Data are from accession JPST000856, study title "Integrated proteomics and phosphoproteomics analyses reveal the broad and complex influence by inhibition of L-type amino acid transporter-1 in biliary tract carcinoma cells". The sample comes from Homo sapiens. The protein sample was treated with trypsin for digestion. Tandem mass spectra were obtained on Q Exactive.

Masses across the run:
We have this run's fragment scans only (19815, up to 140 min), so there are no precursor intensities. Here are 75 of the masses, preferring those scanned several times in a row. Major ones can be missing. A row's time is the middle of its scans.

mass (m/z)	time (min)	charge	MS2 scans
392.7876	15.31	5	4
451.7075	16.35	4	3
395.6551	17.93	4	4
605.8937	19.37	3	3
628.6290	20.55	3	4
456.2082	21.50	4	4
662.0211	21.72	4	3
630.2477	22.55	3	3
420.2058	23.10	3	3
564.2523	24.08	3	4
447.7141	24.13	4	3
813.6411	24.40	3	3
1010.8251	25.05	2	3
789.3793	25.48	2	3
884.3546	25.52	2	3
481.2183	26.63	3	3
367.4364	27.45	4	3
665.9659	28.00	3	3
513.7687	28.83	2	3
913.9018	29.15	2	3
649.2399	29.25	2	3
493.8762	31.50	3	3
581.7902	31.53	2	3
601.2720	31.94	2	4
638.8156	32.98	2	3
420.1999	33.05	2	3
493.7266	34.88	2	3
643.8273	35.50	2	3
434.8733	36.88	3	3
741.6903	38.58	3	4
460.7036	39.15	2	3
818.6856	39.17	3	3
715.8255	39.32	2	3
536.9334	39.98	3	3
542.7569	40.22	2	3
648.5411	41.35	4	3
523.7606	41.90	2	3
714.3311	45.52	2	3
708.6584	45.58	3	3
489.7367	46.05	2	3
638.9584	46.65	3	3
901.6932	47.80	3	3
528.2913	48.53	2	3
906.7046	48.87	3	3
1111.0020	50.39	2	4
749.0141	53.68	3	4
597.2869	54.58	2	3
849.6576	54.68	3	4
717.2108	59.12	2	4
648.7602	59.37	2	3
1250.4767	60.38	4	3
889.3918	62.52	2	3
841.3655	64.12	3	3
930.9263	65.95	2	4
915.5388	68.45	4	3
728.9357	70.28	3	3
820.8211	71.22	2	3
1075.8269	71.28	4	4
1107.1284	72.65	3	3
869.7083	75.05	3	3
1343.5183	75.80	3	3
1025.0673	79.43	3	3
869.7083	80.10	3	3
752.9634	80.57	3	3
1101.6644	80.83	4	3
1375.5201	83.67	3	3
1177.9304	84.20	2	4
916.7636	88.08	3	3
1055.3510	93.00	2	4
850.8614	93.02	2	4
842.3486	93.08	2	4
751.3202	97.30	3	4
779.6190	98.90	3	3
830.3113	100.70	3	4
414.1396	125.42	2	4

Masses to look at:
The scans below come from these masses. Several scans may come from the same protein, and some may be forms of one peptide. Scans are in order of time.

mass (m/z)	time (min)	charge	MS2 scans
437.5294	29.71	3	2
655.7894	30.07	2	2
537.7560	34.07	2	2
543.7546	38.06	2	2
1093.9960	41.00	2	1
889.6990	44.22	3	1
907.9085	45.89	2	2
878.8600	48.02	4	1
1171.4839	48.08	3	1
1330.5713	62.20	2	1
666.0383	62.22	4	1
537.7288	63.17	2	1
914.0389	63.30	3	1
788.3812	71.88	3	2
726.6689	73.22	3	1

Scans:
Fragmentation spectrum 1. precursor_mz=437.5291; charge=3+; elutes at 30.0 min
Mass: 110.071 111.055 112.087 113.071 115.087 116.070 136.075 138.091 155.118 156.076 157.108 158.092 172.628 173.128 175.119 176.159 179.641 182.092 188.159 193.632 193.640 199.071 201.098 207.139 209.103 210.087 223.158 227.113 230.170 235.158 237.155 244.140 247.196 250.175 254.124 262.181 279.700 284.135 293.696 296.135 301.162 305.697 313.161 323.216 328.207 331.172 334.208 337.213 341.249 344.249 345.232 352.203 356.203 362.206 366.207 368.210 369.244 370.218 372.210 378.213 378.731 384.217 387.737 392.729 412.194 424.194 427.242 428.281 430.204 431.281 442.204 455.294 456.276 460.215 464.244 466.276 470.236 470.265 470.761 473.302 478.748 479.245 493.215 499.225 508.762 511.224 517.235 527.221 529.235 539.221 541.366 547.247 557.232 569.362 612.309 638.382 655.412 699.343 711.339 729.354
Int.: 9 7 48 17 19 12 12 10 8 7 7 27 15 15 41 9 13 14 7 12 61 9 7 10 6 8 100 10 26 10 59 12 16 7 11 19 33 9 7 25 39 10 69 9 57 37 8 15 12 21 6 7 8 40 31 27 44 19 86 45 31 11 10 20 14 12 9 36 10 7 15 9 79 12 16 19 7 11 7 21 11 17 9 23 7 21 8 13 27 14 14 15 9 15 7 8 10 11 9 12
Top hit: [+229.1629]-RSIS[+79.9663]ESS[+79.9663]R (good)
Fragment assignments:
y1+ 175.119
b1++ 193.640
b2+ 473.302
b2++ 237.155
b3++ 293.696
y1-H2O+ 157.108
y1-NH3+ 158.092
y2-H3PO4+ 244.140
y3-H3PO4+ 331.172
y4-H3PO4+ 460.215
b2-H2O+ 455.294
b2-NH3+ 456.276
b3-NH3+ 569.362
b4-H3PO4+ 655.412
b4-H3PO4++ 328.207
b5-H3PO4++ 392.729
immonium R-NH3 112.087
cleaved tag 230.170

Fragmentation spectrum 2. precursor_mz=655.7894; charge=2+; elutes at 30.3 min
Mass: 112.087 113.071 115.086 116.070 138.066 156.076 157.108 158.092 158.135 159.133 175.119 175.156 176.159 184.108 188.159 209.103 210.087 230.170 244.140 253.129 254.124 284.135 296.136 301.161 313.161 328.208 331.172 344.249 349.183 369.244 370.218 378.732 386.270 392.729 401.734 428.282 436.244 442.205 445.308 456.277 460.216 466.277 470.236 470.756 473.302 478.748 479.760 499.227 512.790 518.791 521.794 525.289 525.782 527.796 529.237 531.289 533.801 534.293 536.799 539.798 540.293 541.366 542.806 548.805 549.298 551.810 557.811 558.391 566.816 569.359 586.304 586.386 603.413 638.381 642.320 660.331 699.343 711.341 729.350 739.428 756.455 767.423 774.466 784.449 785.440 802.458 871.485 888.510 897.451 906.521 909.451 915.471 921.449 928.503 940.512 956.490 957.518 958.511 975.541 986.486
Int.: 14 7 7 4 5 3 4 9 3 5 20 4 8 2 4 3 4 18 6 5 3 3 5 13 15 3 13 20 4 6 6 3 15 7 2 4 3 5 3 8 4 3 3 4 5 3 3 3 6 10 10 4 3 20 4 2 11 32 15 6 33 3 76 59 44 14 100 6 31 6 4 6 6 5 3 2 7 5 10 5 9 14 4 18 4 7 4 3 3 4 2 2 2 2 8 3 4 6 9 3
Top hit: [+229.1629]-RSIS[+79.9663]ESS[+79.9663]R (good)
Fragment assignments:
y1+ 175.119
b1+ 386.270
b2+ 473.302
b3+ 586.386
y1-H2O+ 157.108
y1-NH3+ 158.092
y2-H3PO4+ 244.140
y3-H3PO4+ 331.172
y4-H3PO4+ 460.216
b2-NH3+ 456.277
b3-NH3+ 569.359
b4-H3PO4++ 328.208
b5-H3PO4+ 784.449
b5-H3PO4++ 392.729
b6-H3PO4+ 871.485
b6-H3PO4++ 436.244
a2+ 445.308
a3+ 558.391
immonium R-NH3 112.087
cleaved tag 230.170

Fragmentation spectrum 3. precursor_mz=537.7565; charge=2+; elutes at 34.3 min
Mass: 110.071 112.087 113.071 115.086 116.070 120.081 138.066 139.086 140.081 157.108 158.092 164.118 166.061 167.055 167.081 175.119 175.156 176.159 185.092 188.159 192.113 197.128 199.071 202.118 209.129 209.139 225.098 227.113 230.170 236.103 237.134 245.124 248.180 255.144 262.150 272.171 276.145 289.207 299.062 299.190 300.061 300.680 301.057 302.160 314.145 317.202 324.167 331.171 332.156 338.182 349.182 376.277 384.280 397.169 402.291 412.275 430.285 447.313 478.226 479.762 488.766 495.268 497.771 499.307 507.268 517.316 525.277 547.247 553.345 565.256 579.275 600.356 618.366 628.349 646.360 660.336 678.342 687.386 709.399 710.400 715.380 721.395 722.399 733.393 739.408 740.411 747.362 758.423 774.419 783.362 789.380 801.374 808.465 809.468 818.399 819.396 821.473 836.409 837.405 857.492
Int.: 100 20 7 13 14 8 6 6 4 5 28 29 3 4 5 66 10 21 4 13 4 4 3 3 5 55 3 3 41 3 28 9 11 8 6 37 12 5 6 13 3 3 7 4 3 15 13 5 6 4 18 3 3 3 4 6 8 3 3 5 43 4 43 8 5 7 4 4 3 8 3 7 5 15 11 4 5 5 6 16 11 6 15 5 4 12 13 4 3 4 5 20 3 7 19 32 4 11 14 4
Top hit: [+229.1629]-S[+79.9663]ISESSR (fair); or [+229.1629]-SIS[+79.9663]ESSR (speculative)
Localization is not certain.
Fragment assignments under the best match:
y1+ 175.119
y2+ 262.150
y3+ 349.182
y4+ 478.226
y5+ 565.256
y6+ 678.342
b1+ 397.169
y1-H2O+ 157.108
y1-NH3+ 158.092
y2-NH3+ 245.124
y3-H2O+ 331.171
y3-NH3+ 332.156
y5-H2O+ 547.247
y6-H2O+ 660.336
b2-H3PO4+ 412.275
b3-H3PO4+ 499.307
b3-H2O+ 579.275
b4-H3PO4+ 628.349
b5-H3PO4+ 715.380
prec-H3PO4++ 488.766
immonium R-NH3 112.087
cleaved tag 230.170

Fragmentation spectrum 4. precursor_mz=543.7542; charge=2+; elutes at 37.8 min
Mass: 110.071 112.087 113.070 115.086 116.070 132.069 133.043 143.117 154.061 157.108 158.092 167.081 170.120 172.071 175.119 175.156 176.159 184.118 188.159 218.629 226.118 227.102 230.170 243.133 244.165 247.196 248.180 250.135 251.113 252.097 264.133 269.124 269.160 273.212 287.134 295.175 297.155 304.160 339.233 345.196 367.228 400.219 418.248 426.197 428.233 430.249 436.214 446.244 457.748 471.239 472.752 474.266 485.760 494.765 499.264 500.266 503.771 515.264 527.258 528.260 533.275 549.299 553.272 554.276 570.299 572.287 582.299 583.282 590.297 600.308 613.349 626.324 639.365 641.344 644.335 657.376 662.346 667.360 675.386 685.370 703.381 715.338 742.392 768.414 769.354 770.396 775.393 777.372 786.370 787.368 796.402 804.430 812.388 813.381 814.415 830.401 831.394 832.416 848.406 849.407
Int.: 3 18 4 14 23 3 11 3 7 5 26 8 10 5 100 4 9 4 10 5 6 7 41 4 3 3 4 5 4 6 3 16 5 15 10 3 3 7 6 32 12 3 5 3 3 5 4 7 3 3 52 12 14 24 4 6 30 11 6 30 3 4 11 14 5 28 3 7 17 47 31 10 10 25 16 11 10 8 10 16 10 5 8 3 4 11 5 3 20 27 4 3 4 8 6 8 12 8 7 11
Top hit: [+229.1629]-DTS[+79.9663]GLER (good)
Fragment assignments:
y1+ 175.119
y2+ 304.160
y4+ 474.266
b1+ 345.196
b2+ 446.244
y1-H2O+ 157.108
y1-NH3+ 158.092
y2-NH3+ 287.134
y3-NH3+ 400.219
y6-H3PO4+ 644.335
b2-H2O+ 428.233
b3-H3PO4+ 515.264
b4-H3PO4+ 572.287
b5-H3PO4+ 685.370
b6-H3PO4+ 814.415
a2+ 418.248
prec-H3PO4++ 494.765
immonium R-NH3 112.087
cleaved tag 230.170

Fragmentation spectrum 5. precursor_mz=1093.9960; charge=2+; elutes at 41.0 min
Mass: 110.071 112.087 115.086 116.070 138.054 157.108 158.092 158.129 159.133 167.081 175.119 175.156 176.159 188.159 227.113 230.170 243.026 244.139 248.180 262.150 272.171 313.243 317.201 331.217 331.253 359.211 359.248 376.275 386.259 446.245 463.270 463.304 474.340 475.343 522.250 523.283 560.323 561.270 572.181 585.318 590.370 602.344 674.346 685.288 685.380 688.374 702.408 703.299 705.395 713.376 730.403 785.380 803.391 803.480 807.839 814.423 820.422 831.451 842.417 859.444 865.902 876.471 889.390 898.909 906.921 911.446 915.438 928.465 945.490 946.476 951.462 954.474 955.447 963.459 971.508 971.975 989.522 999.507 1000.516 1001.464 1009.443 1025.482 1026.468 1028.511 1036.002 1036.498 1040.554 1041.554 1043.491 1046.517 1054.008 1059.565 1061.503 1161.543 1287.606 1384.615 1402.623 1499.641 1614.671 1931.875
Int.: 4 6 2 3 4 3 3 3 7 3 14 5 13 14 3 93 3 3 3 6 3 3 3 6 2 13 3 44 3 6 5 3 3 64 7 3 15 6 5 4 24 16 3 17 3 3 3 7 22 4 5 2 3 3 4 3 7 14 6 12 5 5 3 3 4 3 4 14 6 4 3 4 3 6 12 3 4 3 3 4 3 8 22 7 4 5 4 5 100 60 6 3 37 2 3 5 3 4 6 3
Top hit: [+229.1629]-ESRQES[+79.9663]DPEDDDVK[+229.1629] (firm)
Fragment assignments:
y1+ 376.275
y2+ 475.343
y3+ 590.370
y4+ 705.395
y5+ 820.422
y7+ 1046.517
y8+ 1161.543
b1+ 359.211
b2+ 446.245
b3+ 602.344
b4+ 730.403
b5+ 859.444
y1-NH3+ 359.248
y4-NH3+ 688.374
y5-NH3+ 803.391
y7-H2O+ 1028.511
y13-H3PO4++ 865.902
b3-NH3+ 585.318
b4-NH3+ 713.376
b5-NH3+ 842.417
b6-H3PO4+ 928.465
b7-H3PO4+ 1043.491
b7-H3PO4++ 522.250
b10-H3PO4+ 1384.615
b11-H3PO4+ 1499.641
b12-H3PO4+ 1614.671
b12-H3PO4++ 807.839
a1+ 331.217
a4+ 702.408
a5+ 831.451
SR internal 244.139
PEDDD internal 572.181
immonium R-NH3 112.087
cleaved tag 230.170

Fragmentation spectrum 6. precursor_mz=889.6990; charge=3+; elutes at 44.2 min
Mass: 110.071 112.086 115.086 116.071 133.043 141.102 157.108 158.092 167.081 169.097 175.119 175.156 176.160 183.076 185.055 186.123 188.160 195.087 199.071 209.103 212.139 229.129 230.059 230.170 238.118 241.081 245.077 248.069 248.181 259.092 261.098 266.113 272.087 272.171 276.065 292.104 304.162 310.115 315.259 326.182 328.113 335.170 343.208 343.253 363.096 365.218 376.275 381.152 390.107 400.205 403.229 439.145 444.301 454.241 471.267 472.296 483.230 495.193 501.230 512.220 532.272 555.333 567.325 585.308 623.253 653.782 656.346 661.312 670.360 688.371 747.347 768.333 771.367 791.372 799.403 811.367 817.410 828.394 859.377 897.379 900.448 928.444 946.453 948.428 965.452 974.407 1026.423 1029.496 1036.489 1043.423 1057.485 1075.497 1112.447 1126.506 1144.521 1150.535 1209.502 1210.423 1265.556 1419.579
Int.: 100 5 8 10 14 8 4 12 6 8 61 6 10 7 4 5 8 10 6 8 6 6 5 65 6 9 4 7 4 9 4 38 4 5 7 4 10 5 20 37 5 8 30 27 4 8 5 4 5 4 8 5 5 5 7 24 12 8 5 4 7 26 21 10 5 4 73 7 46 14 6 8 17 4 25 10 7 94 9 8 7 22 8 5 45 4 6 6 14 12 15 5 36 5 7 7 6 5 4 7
Top hit: [+229.1629]-IET[+79.9663]DEEESC[+57.0215]DNAHGDANQPAR (firm)
Fragment assignments:
y1+ 175.119
y3+ 343.208
y4+ 471.267
y5+ 585.308
y6+ 656.346
y7+ 771.367
y8+ 828.394
y9+ 965.452
y9++ 483.230
y10+ 1036.489
y11+ 1150.535
y12+ 1265.556
b1+ 343.253
b2+ 472.296
b4+ 768.333
b5+ 897.379
b6+ 1026.423
y1-H2O+ 157.108
y1-NH3+ 158.092
y2-NH3+ 229.129
y3-NH3+ 326.182
y4-NH3+ 454.241
y8-NH3+ 811.367
y9-NH3+ 948.428
b3-H3PO4+ 555.333
b4-H3PO4+ 670.360
b5-H3PO4+ 799.403
b6-H3PO4+ 928.444
b7-H3PO4+ 1057.485
b8-H3PO4+ 1144.521
b10-H3PO4+ 1419.579
a1+ 315.259
a2+ 444.301
PA-CO internal 141.102
PA internal 169.097
HG internal 195.087
AH internal 209.103
SC[+57.0215]-H2O internal 230.059
EE-H2O internal 241.081
DE internal 245.077
SC[+57.0215] internal 248.069
EE internal 259.092
C[+57.0215]D internal 276.065
HGD internal 310.115
SC[+57.0215]D internal 363.096
AHGD internal 381.152
C[+57.0215]DN internal 390.107
immonium H 110.071
immonium R-NH3 112.086
immonium C(cam) 133.043
cleaved tag 230.170

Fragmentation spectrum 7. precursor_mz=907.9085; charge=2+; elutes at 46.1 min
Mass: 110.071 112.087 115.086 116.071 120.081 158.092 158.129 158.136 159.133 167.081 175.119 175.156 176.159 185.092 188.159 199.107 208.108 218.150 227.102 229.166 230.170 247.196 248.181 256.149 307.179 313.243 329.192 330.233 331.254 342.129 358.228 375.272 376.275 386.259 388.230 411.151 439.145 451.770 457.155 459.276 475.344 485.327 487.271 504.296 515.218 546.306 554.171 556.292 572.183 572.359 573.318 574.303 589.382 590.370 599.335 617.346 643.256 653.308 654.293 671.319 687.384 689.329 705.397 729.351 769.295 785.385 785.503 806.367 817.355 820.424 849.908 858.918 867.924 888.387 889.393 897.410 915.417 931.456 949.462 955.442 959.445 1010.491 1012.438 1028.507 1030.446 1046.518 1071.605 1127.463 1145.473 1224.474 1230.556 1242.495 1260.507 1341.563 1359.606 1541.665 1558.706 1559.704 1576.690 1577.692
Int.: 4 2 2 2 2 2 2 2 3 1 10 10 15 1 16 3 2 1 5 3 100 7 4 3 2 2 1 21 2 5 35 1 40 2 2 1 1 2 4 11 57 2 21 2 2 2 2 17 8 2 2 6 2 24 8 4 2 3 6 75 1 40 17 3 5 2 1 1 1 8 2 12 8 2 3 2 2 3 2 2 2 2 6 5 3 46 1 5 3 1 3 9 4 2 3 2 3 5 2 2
Compared with scan 5, the neutral mass is about 372.17 Da lighter. Shared peaks include that scan's y1+, y2+, y3+, y4+, y5+ and y7+. Shifted by that mass: that scan's b4+ to 358.228 (b1+ here), b5+ to 487.271 (b2+ here).
Top hit: [+229.1629]-QES[+79.9663]DPEDDDVK[+229.1629] (firm)
Fragment assignments:
y1+ 376.275
y2+ 475.344
y3+ 590.370
y4+ 705.397
y5+ 820.424
y6+ 949.462
y7+ 1046.518
b1+ 358.228
b2+ 487.271
b4+ 769.295
y3-H2O+ 572.359
y4-H2O+ 687.384
y6-H2O+ 931.456
y7-H2O+ 1028.507
y9-H3PO4+ 1230.556
y10-H3PO4+ 1359.606
b3-H3PO4+ 556.292
b4-H3PO4+ 671.319
b6-H3PO4+ 897.410
b7-H3PO4+ 1012.438
b8-H3PO4+ 1127.463
b9-H3PO4+ 1242.495
b10-H3PO4+ 1341.563
a1+ 330.233
a2+ 459.276
prec-H3PO4++ 858.918
PE-CO internal 199.107
PE internal 227.102
DPE internal 342.129
DPED internal 457.155
PEDDD internal 572.183
cleaved tag 230.170

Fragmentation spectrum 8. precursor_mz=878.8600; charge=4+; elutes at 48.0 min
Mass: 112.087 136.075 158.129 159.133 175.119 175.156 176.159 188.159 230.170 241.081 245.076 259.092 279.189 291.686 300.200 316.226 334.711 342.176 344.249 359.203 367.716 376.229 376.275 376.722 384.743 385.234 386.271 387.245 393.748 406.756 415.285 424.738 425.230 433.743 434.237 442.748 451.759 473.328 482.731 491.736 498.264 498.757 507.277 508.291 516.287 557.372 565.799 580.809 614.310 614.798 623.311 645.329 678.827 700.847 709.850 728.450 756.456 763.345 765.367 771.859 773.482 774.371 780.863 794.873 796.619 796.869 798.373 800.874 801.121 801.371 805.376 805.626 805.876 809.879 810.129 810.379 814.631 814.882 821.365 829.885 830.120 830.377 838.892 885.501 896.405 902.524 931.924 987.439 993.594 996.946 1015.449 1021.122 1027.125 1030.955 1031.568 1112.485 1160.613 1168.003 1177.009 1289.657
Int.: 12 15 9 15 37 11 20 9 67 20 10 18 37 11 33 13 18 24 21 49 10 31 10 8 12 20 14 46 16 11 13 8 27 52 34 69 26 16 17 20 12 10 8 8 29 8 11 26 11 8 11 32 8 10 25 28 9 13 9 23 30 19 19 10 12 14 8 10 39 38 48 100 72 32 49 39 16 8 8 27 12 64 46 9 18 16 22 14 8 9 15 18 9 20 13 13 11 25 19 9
Top hit: [+229.1629]-RGRS[+79.9663]TDEY[+79.9663]S[+79.9663]EADEEEEEEEGK[+229.1629]PSR (fair); or [+229.1629]-RGRST[+79.9663]DEY[+79.9663]S[+79.9663]EADEEEEEEEGK[+229.1629]PSR (speculative)
Localization is not certain.
Fragment assignments under the best match:
y1+ 175.119
y3+ 359.203
y5+ 773.482
y5++ 387.245
y6+ 902.524
y7+ 1031.568
y7++ 516.287
y8+ 1160.613
y8++ 580.809
y9+ 1289.657
y9++ 645.329
y10++ 709.850
y11++ 774.371
y12++ 838.892
y13++ 896.405
y14++ 931.924
b1+ 386.271
b3++ 300.200
b6++ 491.736
y3-NH3+ 342.176
y5-NH3+ 756.456
y6-NH3+ 885.501
y10-H2O++ 700.847
y11-H2O++ 765.367
y12-H2O++ 829.885
y12-NH3++ 830.377
y15-H2O++ 987.439
y16-H3PO4++ 1030.955
b3-NH3++ 291.686
b4-H3PO4++ 334.711
b5-H3PO4++ 385.234
b6-H3PO4++ 442.748
b6-H2O++ 482.731
immonium R-NH3 112.087
immonium Y 136.075
cleaved tag 230.170

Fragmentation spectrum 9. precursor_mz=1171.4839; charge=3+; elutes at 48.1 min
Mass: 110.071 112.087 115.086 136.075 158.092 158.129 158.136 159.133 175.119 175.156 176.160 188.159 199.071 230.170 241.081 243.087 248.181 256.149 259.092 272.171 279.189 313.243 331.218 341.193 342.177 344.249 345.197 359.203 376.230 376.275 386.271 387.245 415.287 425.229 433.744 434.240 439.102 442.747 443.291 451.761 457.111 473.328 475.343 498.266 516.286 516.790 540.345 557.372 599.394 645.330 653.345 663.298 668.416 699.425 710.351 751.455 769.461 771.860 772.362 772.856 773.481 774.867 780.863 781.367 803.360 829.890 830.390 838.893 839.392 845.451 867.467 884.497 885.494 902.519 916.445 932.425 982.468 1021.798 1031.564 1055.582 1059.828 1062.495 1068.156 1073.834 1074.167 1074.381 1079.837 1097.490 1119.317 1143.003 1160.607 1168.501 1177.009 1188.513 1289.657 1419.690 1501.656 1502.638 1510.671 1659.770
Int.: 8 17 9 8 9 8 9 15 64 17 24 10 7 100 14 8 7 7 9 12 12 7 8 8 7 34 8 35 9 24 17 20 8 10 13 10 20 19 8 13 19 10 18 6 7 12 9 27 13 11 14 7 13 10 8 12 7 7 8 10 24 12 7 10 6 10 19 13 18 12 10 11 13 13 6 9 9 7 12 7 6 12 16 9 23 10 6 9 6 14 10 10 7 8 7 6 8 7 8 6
Top hit: [+229.1629]-RGRS[+79.9663]TDEY[+79.9663]S[+79.9663]EADEEEEEEEGK[+229.1629]PSR (speculative); or [+229.1629]-RGRST[+79.9663]DEY[+79.9663]S[+79.9663]EADEEEEEEEGK[+229.1629]PSR (speculative)
Localization is not certain.
Fragment assignments under the best match:
y1+ 175.119
y3+ 359.203
y5+ 773.481
y5++ 387.245
y6+ 902.519
y6++ 451.761
y7+ 1031.564
y7++ 516.286
y8+ 1160.607
y9+ 1289.657
y9++ 645.330
y12++ 838.893
b1+ 386.271
b2+ 443.291
b3+ 599.394
b6+ 982.468
y1-NH3+ 158.092
y3-H2O+ 341.193
y3-NH3+ 342.177
y6-NH3+ 885.494
y12-H2O++ 829.890
b4-H3PO4+ 668.416
b5-H3PO4+ 769.461
b6-H3PO4+ 884.497
b6-H3PO4++ 442.747
immonium R-NH3 112.087
immonium Y 136.075
cleaved tag 230.170
y12-H2O++ isotope 830.390
y12++ isotope 839.392

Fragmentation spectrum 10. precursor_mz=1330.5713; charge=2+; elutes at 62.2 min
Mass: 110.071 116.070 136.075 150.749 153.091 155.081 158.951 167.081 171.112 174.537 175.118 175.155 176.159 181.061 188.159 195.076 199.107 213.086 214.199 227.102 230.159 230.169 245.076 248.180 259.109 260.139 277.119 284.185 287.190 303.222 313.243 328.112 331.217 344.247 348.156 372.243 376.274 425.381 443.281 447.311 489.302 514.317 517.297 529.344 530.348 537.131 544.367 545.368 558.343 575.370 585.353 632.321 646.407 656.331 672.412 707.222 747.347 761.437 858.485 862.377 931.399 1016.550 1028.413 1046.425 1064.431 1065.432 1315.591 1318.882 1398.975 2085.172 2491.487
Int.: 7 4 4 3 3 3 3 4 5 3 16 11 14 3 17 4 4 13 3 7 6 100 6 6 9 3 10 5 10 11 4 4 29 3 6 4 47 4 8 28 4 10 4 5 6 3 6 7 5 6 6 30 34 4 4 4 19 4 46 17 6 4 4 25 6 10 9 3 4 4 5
Top hit: [+229.1629]-TWDDDSDPES[+79.9663]ETDPDAQAK[+229.1629] (tentative); or [+229.1629]-TWDDDSDPESET[+79.9663]DPDAQAK[+229.1629] (tentative); or [+229.1629]-TWDDDS[+79.9663]DPESETDPDAQAK[+229.1629] (speculative)
Localization is not certain.
Fragment assignments under the best match:
y1+ 376.274
y2+ 447.311
y3+ 575.370
y4+ 646.407
y5+ 761.437
y6+ 858.485
b1+ 331.217
b2+ 517.297
b3+ 632.321
b4+ 747.347
b5+ 862.377
b7+ 1064.431
y3-NH3+ 558.343
b6-H2O+ 931.399
b7-H2O+ 1046.425
a1+ 303.222
a2+ 489.302
PE-CO internal 199.107
DP internal 213.086
PE internal 227.102
DPD internal 328.112
cleaved tag 230.169

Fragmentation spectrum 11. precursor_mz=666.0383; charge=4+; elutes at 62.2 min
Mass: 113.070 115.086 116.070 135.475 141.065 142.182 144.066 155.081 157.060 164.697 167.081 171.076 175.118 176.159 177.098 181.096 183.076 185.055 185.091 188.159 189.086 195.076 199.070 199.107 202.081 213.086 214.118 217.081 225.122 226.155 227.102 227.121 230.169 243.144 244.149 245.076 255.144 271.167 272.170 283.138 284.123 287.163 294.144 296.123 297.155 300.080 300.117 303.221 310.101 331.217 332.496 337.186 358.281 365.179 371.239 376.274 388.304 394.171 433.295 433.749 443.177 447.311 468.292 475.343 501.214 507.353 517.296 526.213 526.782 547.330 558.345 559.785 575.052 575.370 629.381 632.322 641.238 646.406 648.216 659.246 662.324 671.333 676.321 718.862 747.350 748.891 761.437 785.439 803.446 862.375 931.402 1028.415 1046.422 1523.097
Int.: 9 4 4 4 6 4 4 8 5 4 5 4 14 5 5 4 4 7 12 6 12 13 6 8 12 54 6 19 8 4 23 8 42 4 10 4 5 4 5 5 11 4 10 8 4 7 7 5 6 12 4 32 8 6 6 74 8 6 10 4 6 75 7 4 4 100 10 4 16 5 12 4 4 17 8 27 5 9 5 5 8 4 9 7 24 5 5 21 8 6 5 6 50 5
Top hit: [+229.1629]-TWDDDS[+79.9663]DPESETDPDAQAK[+229.1629] selected as M+1 (good); or [+229.1629]-TWDDDSDPES[+79.9663]ETDPDAQAK[+229.1629] selected as M+1 (speculative)
Localization is not certain.
Fragment assignments under the best match:
y1+ 376.274
y2+ 447.311
y3+ 575.370
y4+ 646.406
y5+ 761.437
b1+ 331.217
b2+ 517.296
b3+ 632.322
b4+ 747.350
b5+ 862.375
y3-NH3+ 558.345
y4-NH3+ 629.381
b6-H3PO4+ 931.402
b7-H3PO4+ 1046.422
a1+ 303.221
PDA internal 284.123
PESE internal 443.177
PESETD internal 659.246
cleaved tag 230.169

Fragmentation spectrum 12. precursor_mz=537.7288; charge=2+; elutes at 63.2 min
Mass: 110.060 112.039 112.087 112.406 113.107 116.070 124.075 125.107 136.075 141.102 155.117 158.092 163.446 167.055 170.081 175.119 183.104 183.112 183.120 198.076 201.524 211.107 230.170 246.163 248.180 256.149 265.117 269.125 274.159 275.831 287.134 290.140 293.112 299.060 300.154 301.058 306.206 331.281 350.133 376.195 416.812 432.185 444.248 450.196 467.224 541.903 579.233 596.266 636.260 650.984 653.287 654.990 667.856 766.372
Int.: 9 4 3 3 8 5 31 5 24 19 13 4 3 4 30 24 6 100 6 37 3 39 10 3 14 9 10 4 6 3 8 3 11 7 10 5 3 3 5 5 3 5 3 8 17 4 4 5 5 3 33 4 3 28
Top hit: [+42.0106]-S[+79.9663]VLGEYER (firm)
Fragment assignments:
y1+ 175.119
y3+ 467.224
y4+ 596.266
y5+ 653.287
y6+ 766.372
y1-NH3+ 158.092
y2-NH3+ 287.134
y3-NH3+ 450.196
y5-NH3+ 636.260
b2-H3PO4+ 211.107
LGE internal 300.154
GEY internal 350.133
immonium R-NH3 112.087
immonium Y 136.075

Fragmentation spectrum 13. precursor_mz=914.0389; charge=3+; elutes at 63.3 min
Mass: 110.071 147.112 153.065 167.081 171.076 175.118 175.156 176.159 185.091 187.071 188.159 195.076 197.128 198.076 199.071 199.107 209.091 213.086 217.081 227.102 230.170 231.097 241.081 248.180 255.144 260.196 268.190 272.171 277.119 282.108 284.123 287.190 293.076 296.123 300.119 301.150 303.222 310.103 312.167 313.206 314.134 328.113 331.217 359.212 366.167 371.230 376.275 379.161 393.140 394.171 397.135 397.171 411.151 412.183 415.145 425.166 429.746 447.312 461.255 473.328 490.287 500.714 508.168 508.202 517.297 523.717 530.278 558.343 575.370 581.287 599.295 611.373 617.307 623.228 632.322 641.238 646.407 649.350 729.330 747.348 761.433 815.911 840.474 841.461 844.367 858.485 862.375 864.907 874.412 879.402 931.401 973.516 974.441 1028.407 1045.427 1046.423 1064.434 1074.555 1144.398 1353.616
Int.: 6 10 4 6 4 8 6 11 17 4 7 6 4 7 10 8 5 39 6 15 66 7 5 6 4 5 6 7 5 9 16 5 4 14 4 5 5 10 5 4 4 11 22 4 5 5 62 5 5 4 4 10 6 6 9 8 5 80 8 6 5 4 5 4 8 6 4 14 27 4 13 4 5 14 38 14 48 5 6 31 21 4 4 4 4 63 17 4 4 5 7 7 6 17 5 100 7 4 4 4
Top hit: [+229.1629]-TWDDDS[+79.9663]DPES[+79.9663]ETDPDAQAK[+229.1629] (good); or [+229.1629]-TWDDDS[+79.9663]DPESET[+79.9663]DPDAQAK[+229.1629] (speculative)
Localization is not certain.
Fragment assignments under the best match:
y1+ 376.275
y2+ 447.312
y3+ 575.370
y4+ 646.407
y5+ 761.433
y6+ 858.485
y6++ 429.746
y7+ 973.516
y8+ 1074.555
b1+ 331.217
b2+ 517.297
b3+ 632.322
b4+ 747.348
b5+ 862.375
b7+ 1144.398
y3-NH3+ 558.343
y6-H2O+ 840.474
y6-NH3+ 841.461
b5-H2O+ 844.367
b6-H3PO4+ 931.401
b7-H3PO4+ 1046.423
a1+ 303.222
DP-CO internal 185.091
DA internal 187.071
TD-H2O internal 199.071
PE-CO internal 199.107
PE-H2O internal 209.091
DP internal 213.086
TD internal 217.081
PE internal 227.102
ET internal 231.097
PDA internal 284.123
TDP-H2O internal 296.123
TDP internal 314.134
DPD internal 328.113
PDAQ internal 412.183
cleaved tag 230.170

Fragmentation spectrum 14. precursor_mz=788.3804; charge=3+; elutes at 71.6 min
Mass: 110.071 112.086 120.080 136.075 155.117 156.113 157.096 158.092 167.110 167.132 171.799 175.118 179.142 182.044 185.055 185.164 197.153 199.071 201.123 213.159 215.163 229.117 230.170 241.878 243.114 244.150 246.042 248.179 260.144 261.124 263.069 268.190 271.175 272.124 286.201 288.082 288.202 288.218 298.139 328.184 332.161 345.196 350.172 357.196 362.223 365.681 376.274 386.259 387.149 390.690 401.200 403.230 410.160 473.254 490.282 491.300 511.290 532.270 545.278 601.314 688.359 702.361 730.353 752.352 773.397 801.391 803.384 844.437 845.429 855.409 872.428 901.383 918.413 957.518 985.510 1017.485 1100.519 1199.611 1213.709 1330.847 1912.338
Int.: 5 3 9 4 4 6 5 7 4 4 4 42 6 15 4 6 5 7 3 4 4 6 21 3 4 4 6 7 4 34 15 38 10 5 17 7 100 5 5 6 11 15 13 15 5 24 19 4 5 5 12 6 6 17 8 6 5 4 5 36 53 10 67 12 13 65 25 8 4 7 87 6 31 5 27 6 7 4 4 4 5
Top hit: no reliable match

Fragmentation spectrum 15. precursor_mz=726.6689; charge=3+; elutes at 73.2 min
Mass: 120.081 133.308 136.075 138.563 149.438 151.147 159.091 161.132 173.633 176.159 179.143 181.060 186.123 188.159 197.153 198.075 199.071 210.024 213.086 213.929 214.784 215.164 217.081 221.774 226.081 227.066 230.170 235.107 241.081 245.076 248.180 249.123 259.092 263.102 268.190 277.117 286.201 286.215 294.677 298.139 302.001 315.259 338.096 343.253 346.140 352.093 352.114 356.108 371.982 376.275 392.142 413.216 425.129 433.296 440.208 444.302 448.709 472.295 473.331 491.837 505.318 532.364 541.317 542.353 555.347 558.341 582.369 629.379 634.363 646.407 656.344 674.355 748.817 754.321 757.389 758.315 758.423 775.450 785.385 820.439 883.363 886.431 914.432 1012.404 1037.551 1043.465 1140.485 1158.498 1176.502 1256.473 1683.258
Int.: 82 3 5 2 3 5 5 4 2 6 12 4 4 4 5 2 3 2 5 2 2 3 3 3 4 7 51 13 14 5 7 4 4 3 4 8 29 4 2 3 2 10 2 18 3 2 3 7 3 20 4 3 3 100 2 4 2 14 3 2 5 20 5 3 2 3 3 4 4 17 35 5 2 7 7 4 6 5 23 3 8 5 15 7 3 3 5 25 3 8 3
Top hit: [+229.1629]-IES[+79.9663]DEEEDFENVGK[+229.1629] (firm)
Fragment assignments:
y1+ 376.275
y2+ 433.296
y3+ 532.364
y4+ 646.407
y5+ 775.450
y7+ 1037.551
b1+ 343.253
b2+ 472.295
b4+ 754.321
b5+ 883.363
b6+ 1012.404
b8+ 1256.473
y4-NH3+ 629.379
y5-NH3+ 758.423
b3-H3PO4+ 541.317
b4-H3PO4+ 656.344
b5-H3PO4+ 785.385
b6-H3PO4+ 914.432
b7-H3PO4+ 1043.465
b8-H3PO4+ 1158.498
a1+ 315.259
a2+ 444.302
DE-CO internal 217.081
DE-H2O internal 227.066
DF-CO internal 235.107
EE-H2O internal 241.081
DE internal 245.076
FE-CO internal 249.123
EE internal 259.092
DF internal 263.102
FE internal 277.117
EDF internal 392.142
immonium F 120.081
cleaved tag 230.170

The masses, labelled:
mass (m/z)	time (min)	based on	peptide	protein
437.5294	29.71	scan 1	[+229.1629]-RSIS[+79.9663]ESS[+79.9663]R	PNN
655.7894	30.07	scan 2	[+229.1629]-RSIS[+79.9663]ESS[+79.9663]R	PNN
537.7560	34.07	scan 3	[+229.1629]-S[+79.9663]ISESSR (site uncertain)	PNN (or a close relative)
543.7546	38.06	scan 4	[+229.1629]-DTS[+79.9663]GLER	PNN
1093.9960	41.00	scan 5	[+229.1629]-ESRQES[+79.9663]DPEDDDVK[+229.1629]	PNN
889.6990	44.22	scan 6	[+229.1629]-IET[+79.9663]DEEESC[+57.0215]DNAHGDANQPAR	RSF1
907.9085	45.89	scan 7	[+229.1629]-QES[+79.9663]DPEDDDVK[+229.1629]	PNN
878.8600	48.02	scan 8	[+229.1629]-RGRS[+79.9663]TDEY[+79.9663]S[+79.9663]EADEEEEEEEGK[+229.1629]PSR (uncertain)	RSF1, if the peptide is right
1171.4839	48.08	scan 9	[+229.1629]-RGRS[+79.9663]TDEY[+79.9663]S[+79.9663]EADEEEEEEEGK[+229.1629]PSR (only a guess)	RSF1, if the peptide is right
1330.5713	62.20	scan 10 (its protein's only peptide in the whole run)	[+229.1629]-TWDDDSDPES[+79.9663]ETDPDAQAK[+229.1629] (site uncertain)	FBXW9 (rests on one peptide)
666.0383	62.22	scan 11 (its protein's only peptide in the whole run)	[+229.1629]-TWDDDS[+79.9663]DPESETDPDAQAK[+229.1629] selected as M+1 (site uncertain)	FBXW9 (rests on one peptide)
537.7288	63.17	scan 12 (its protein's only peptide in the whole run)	[+42.0106]-S[+79.9663]VLGEYER	NEK9 (rests on one peptide)
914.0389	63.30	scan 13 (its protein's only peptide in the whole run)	[+229.1629]-TWDDDS[+79.9663]DPES[+79.9663]ETDPDAQAK[+229.1629] (site uncertain)	FBXW9 (rests on one peptide)
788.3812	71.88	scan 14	unknown	-
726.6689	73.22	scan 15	[+229.1629]-IES[+79.9663]DEEEDFENVGK[+229.1629]	RSF1

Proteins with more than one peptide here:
- Scans 1, 2, 3, 4, 5 and 7: 5 peptides of Pinin (PNN, Q9H307). These scans cover residues 95-108, 656-662 and 689-696 of its 717 residues. 1 of the peptides could also come from a close relative.
- Scans 6 and 15: 2 peptides of Remodeling and spacing factor 1 (RSF1, Q96T23). These scans cover residues 1303-1323 and 1343-1356 of its 1441 residues. Scans 8 and 9 may belong here too.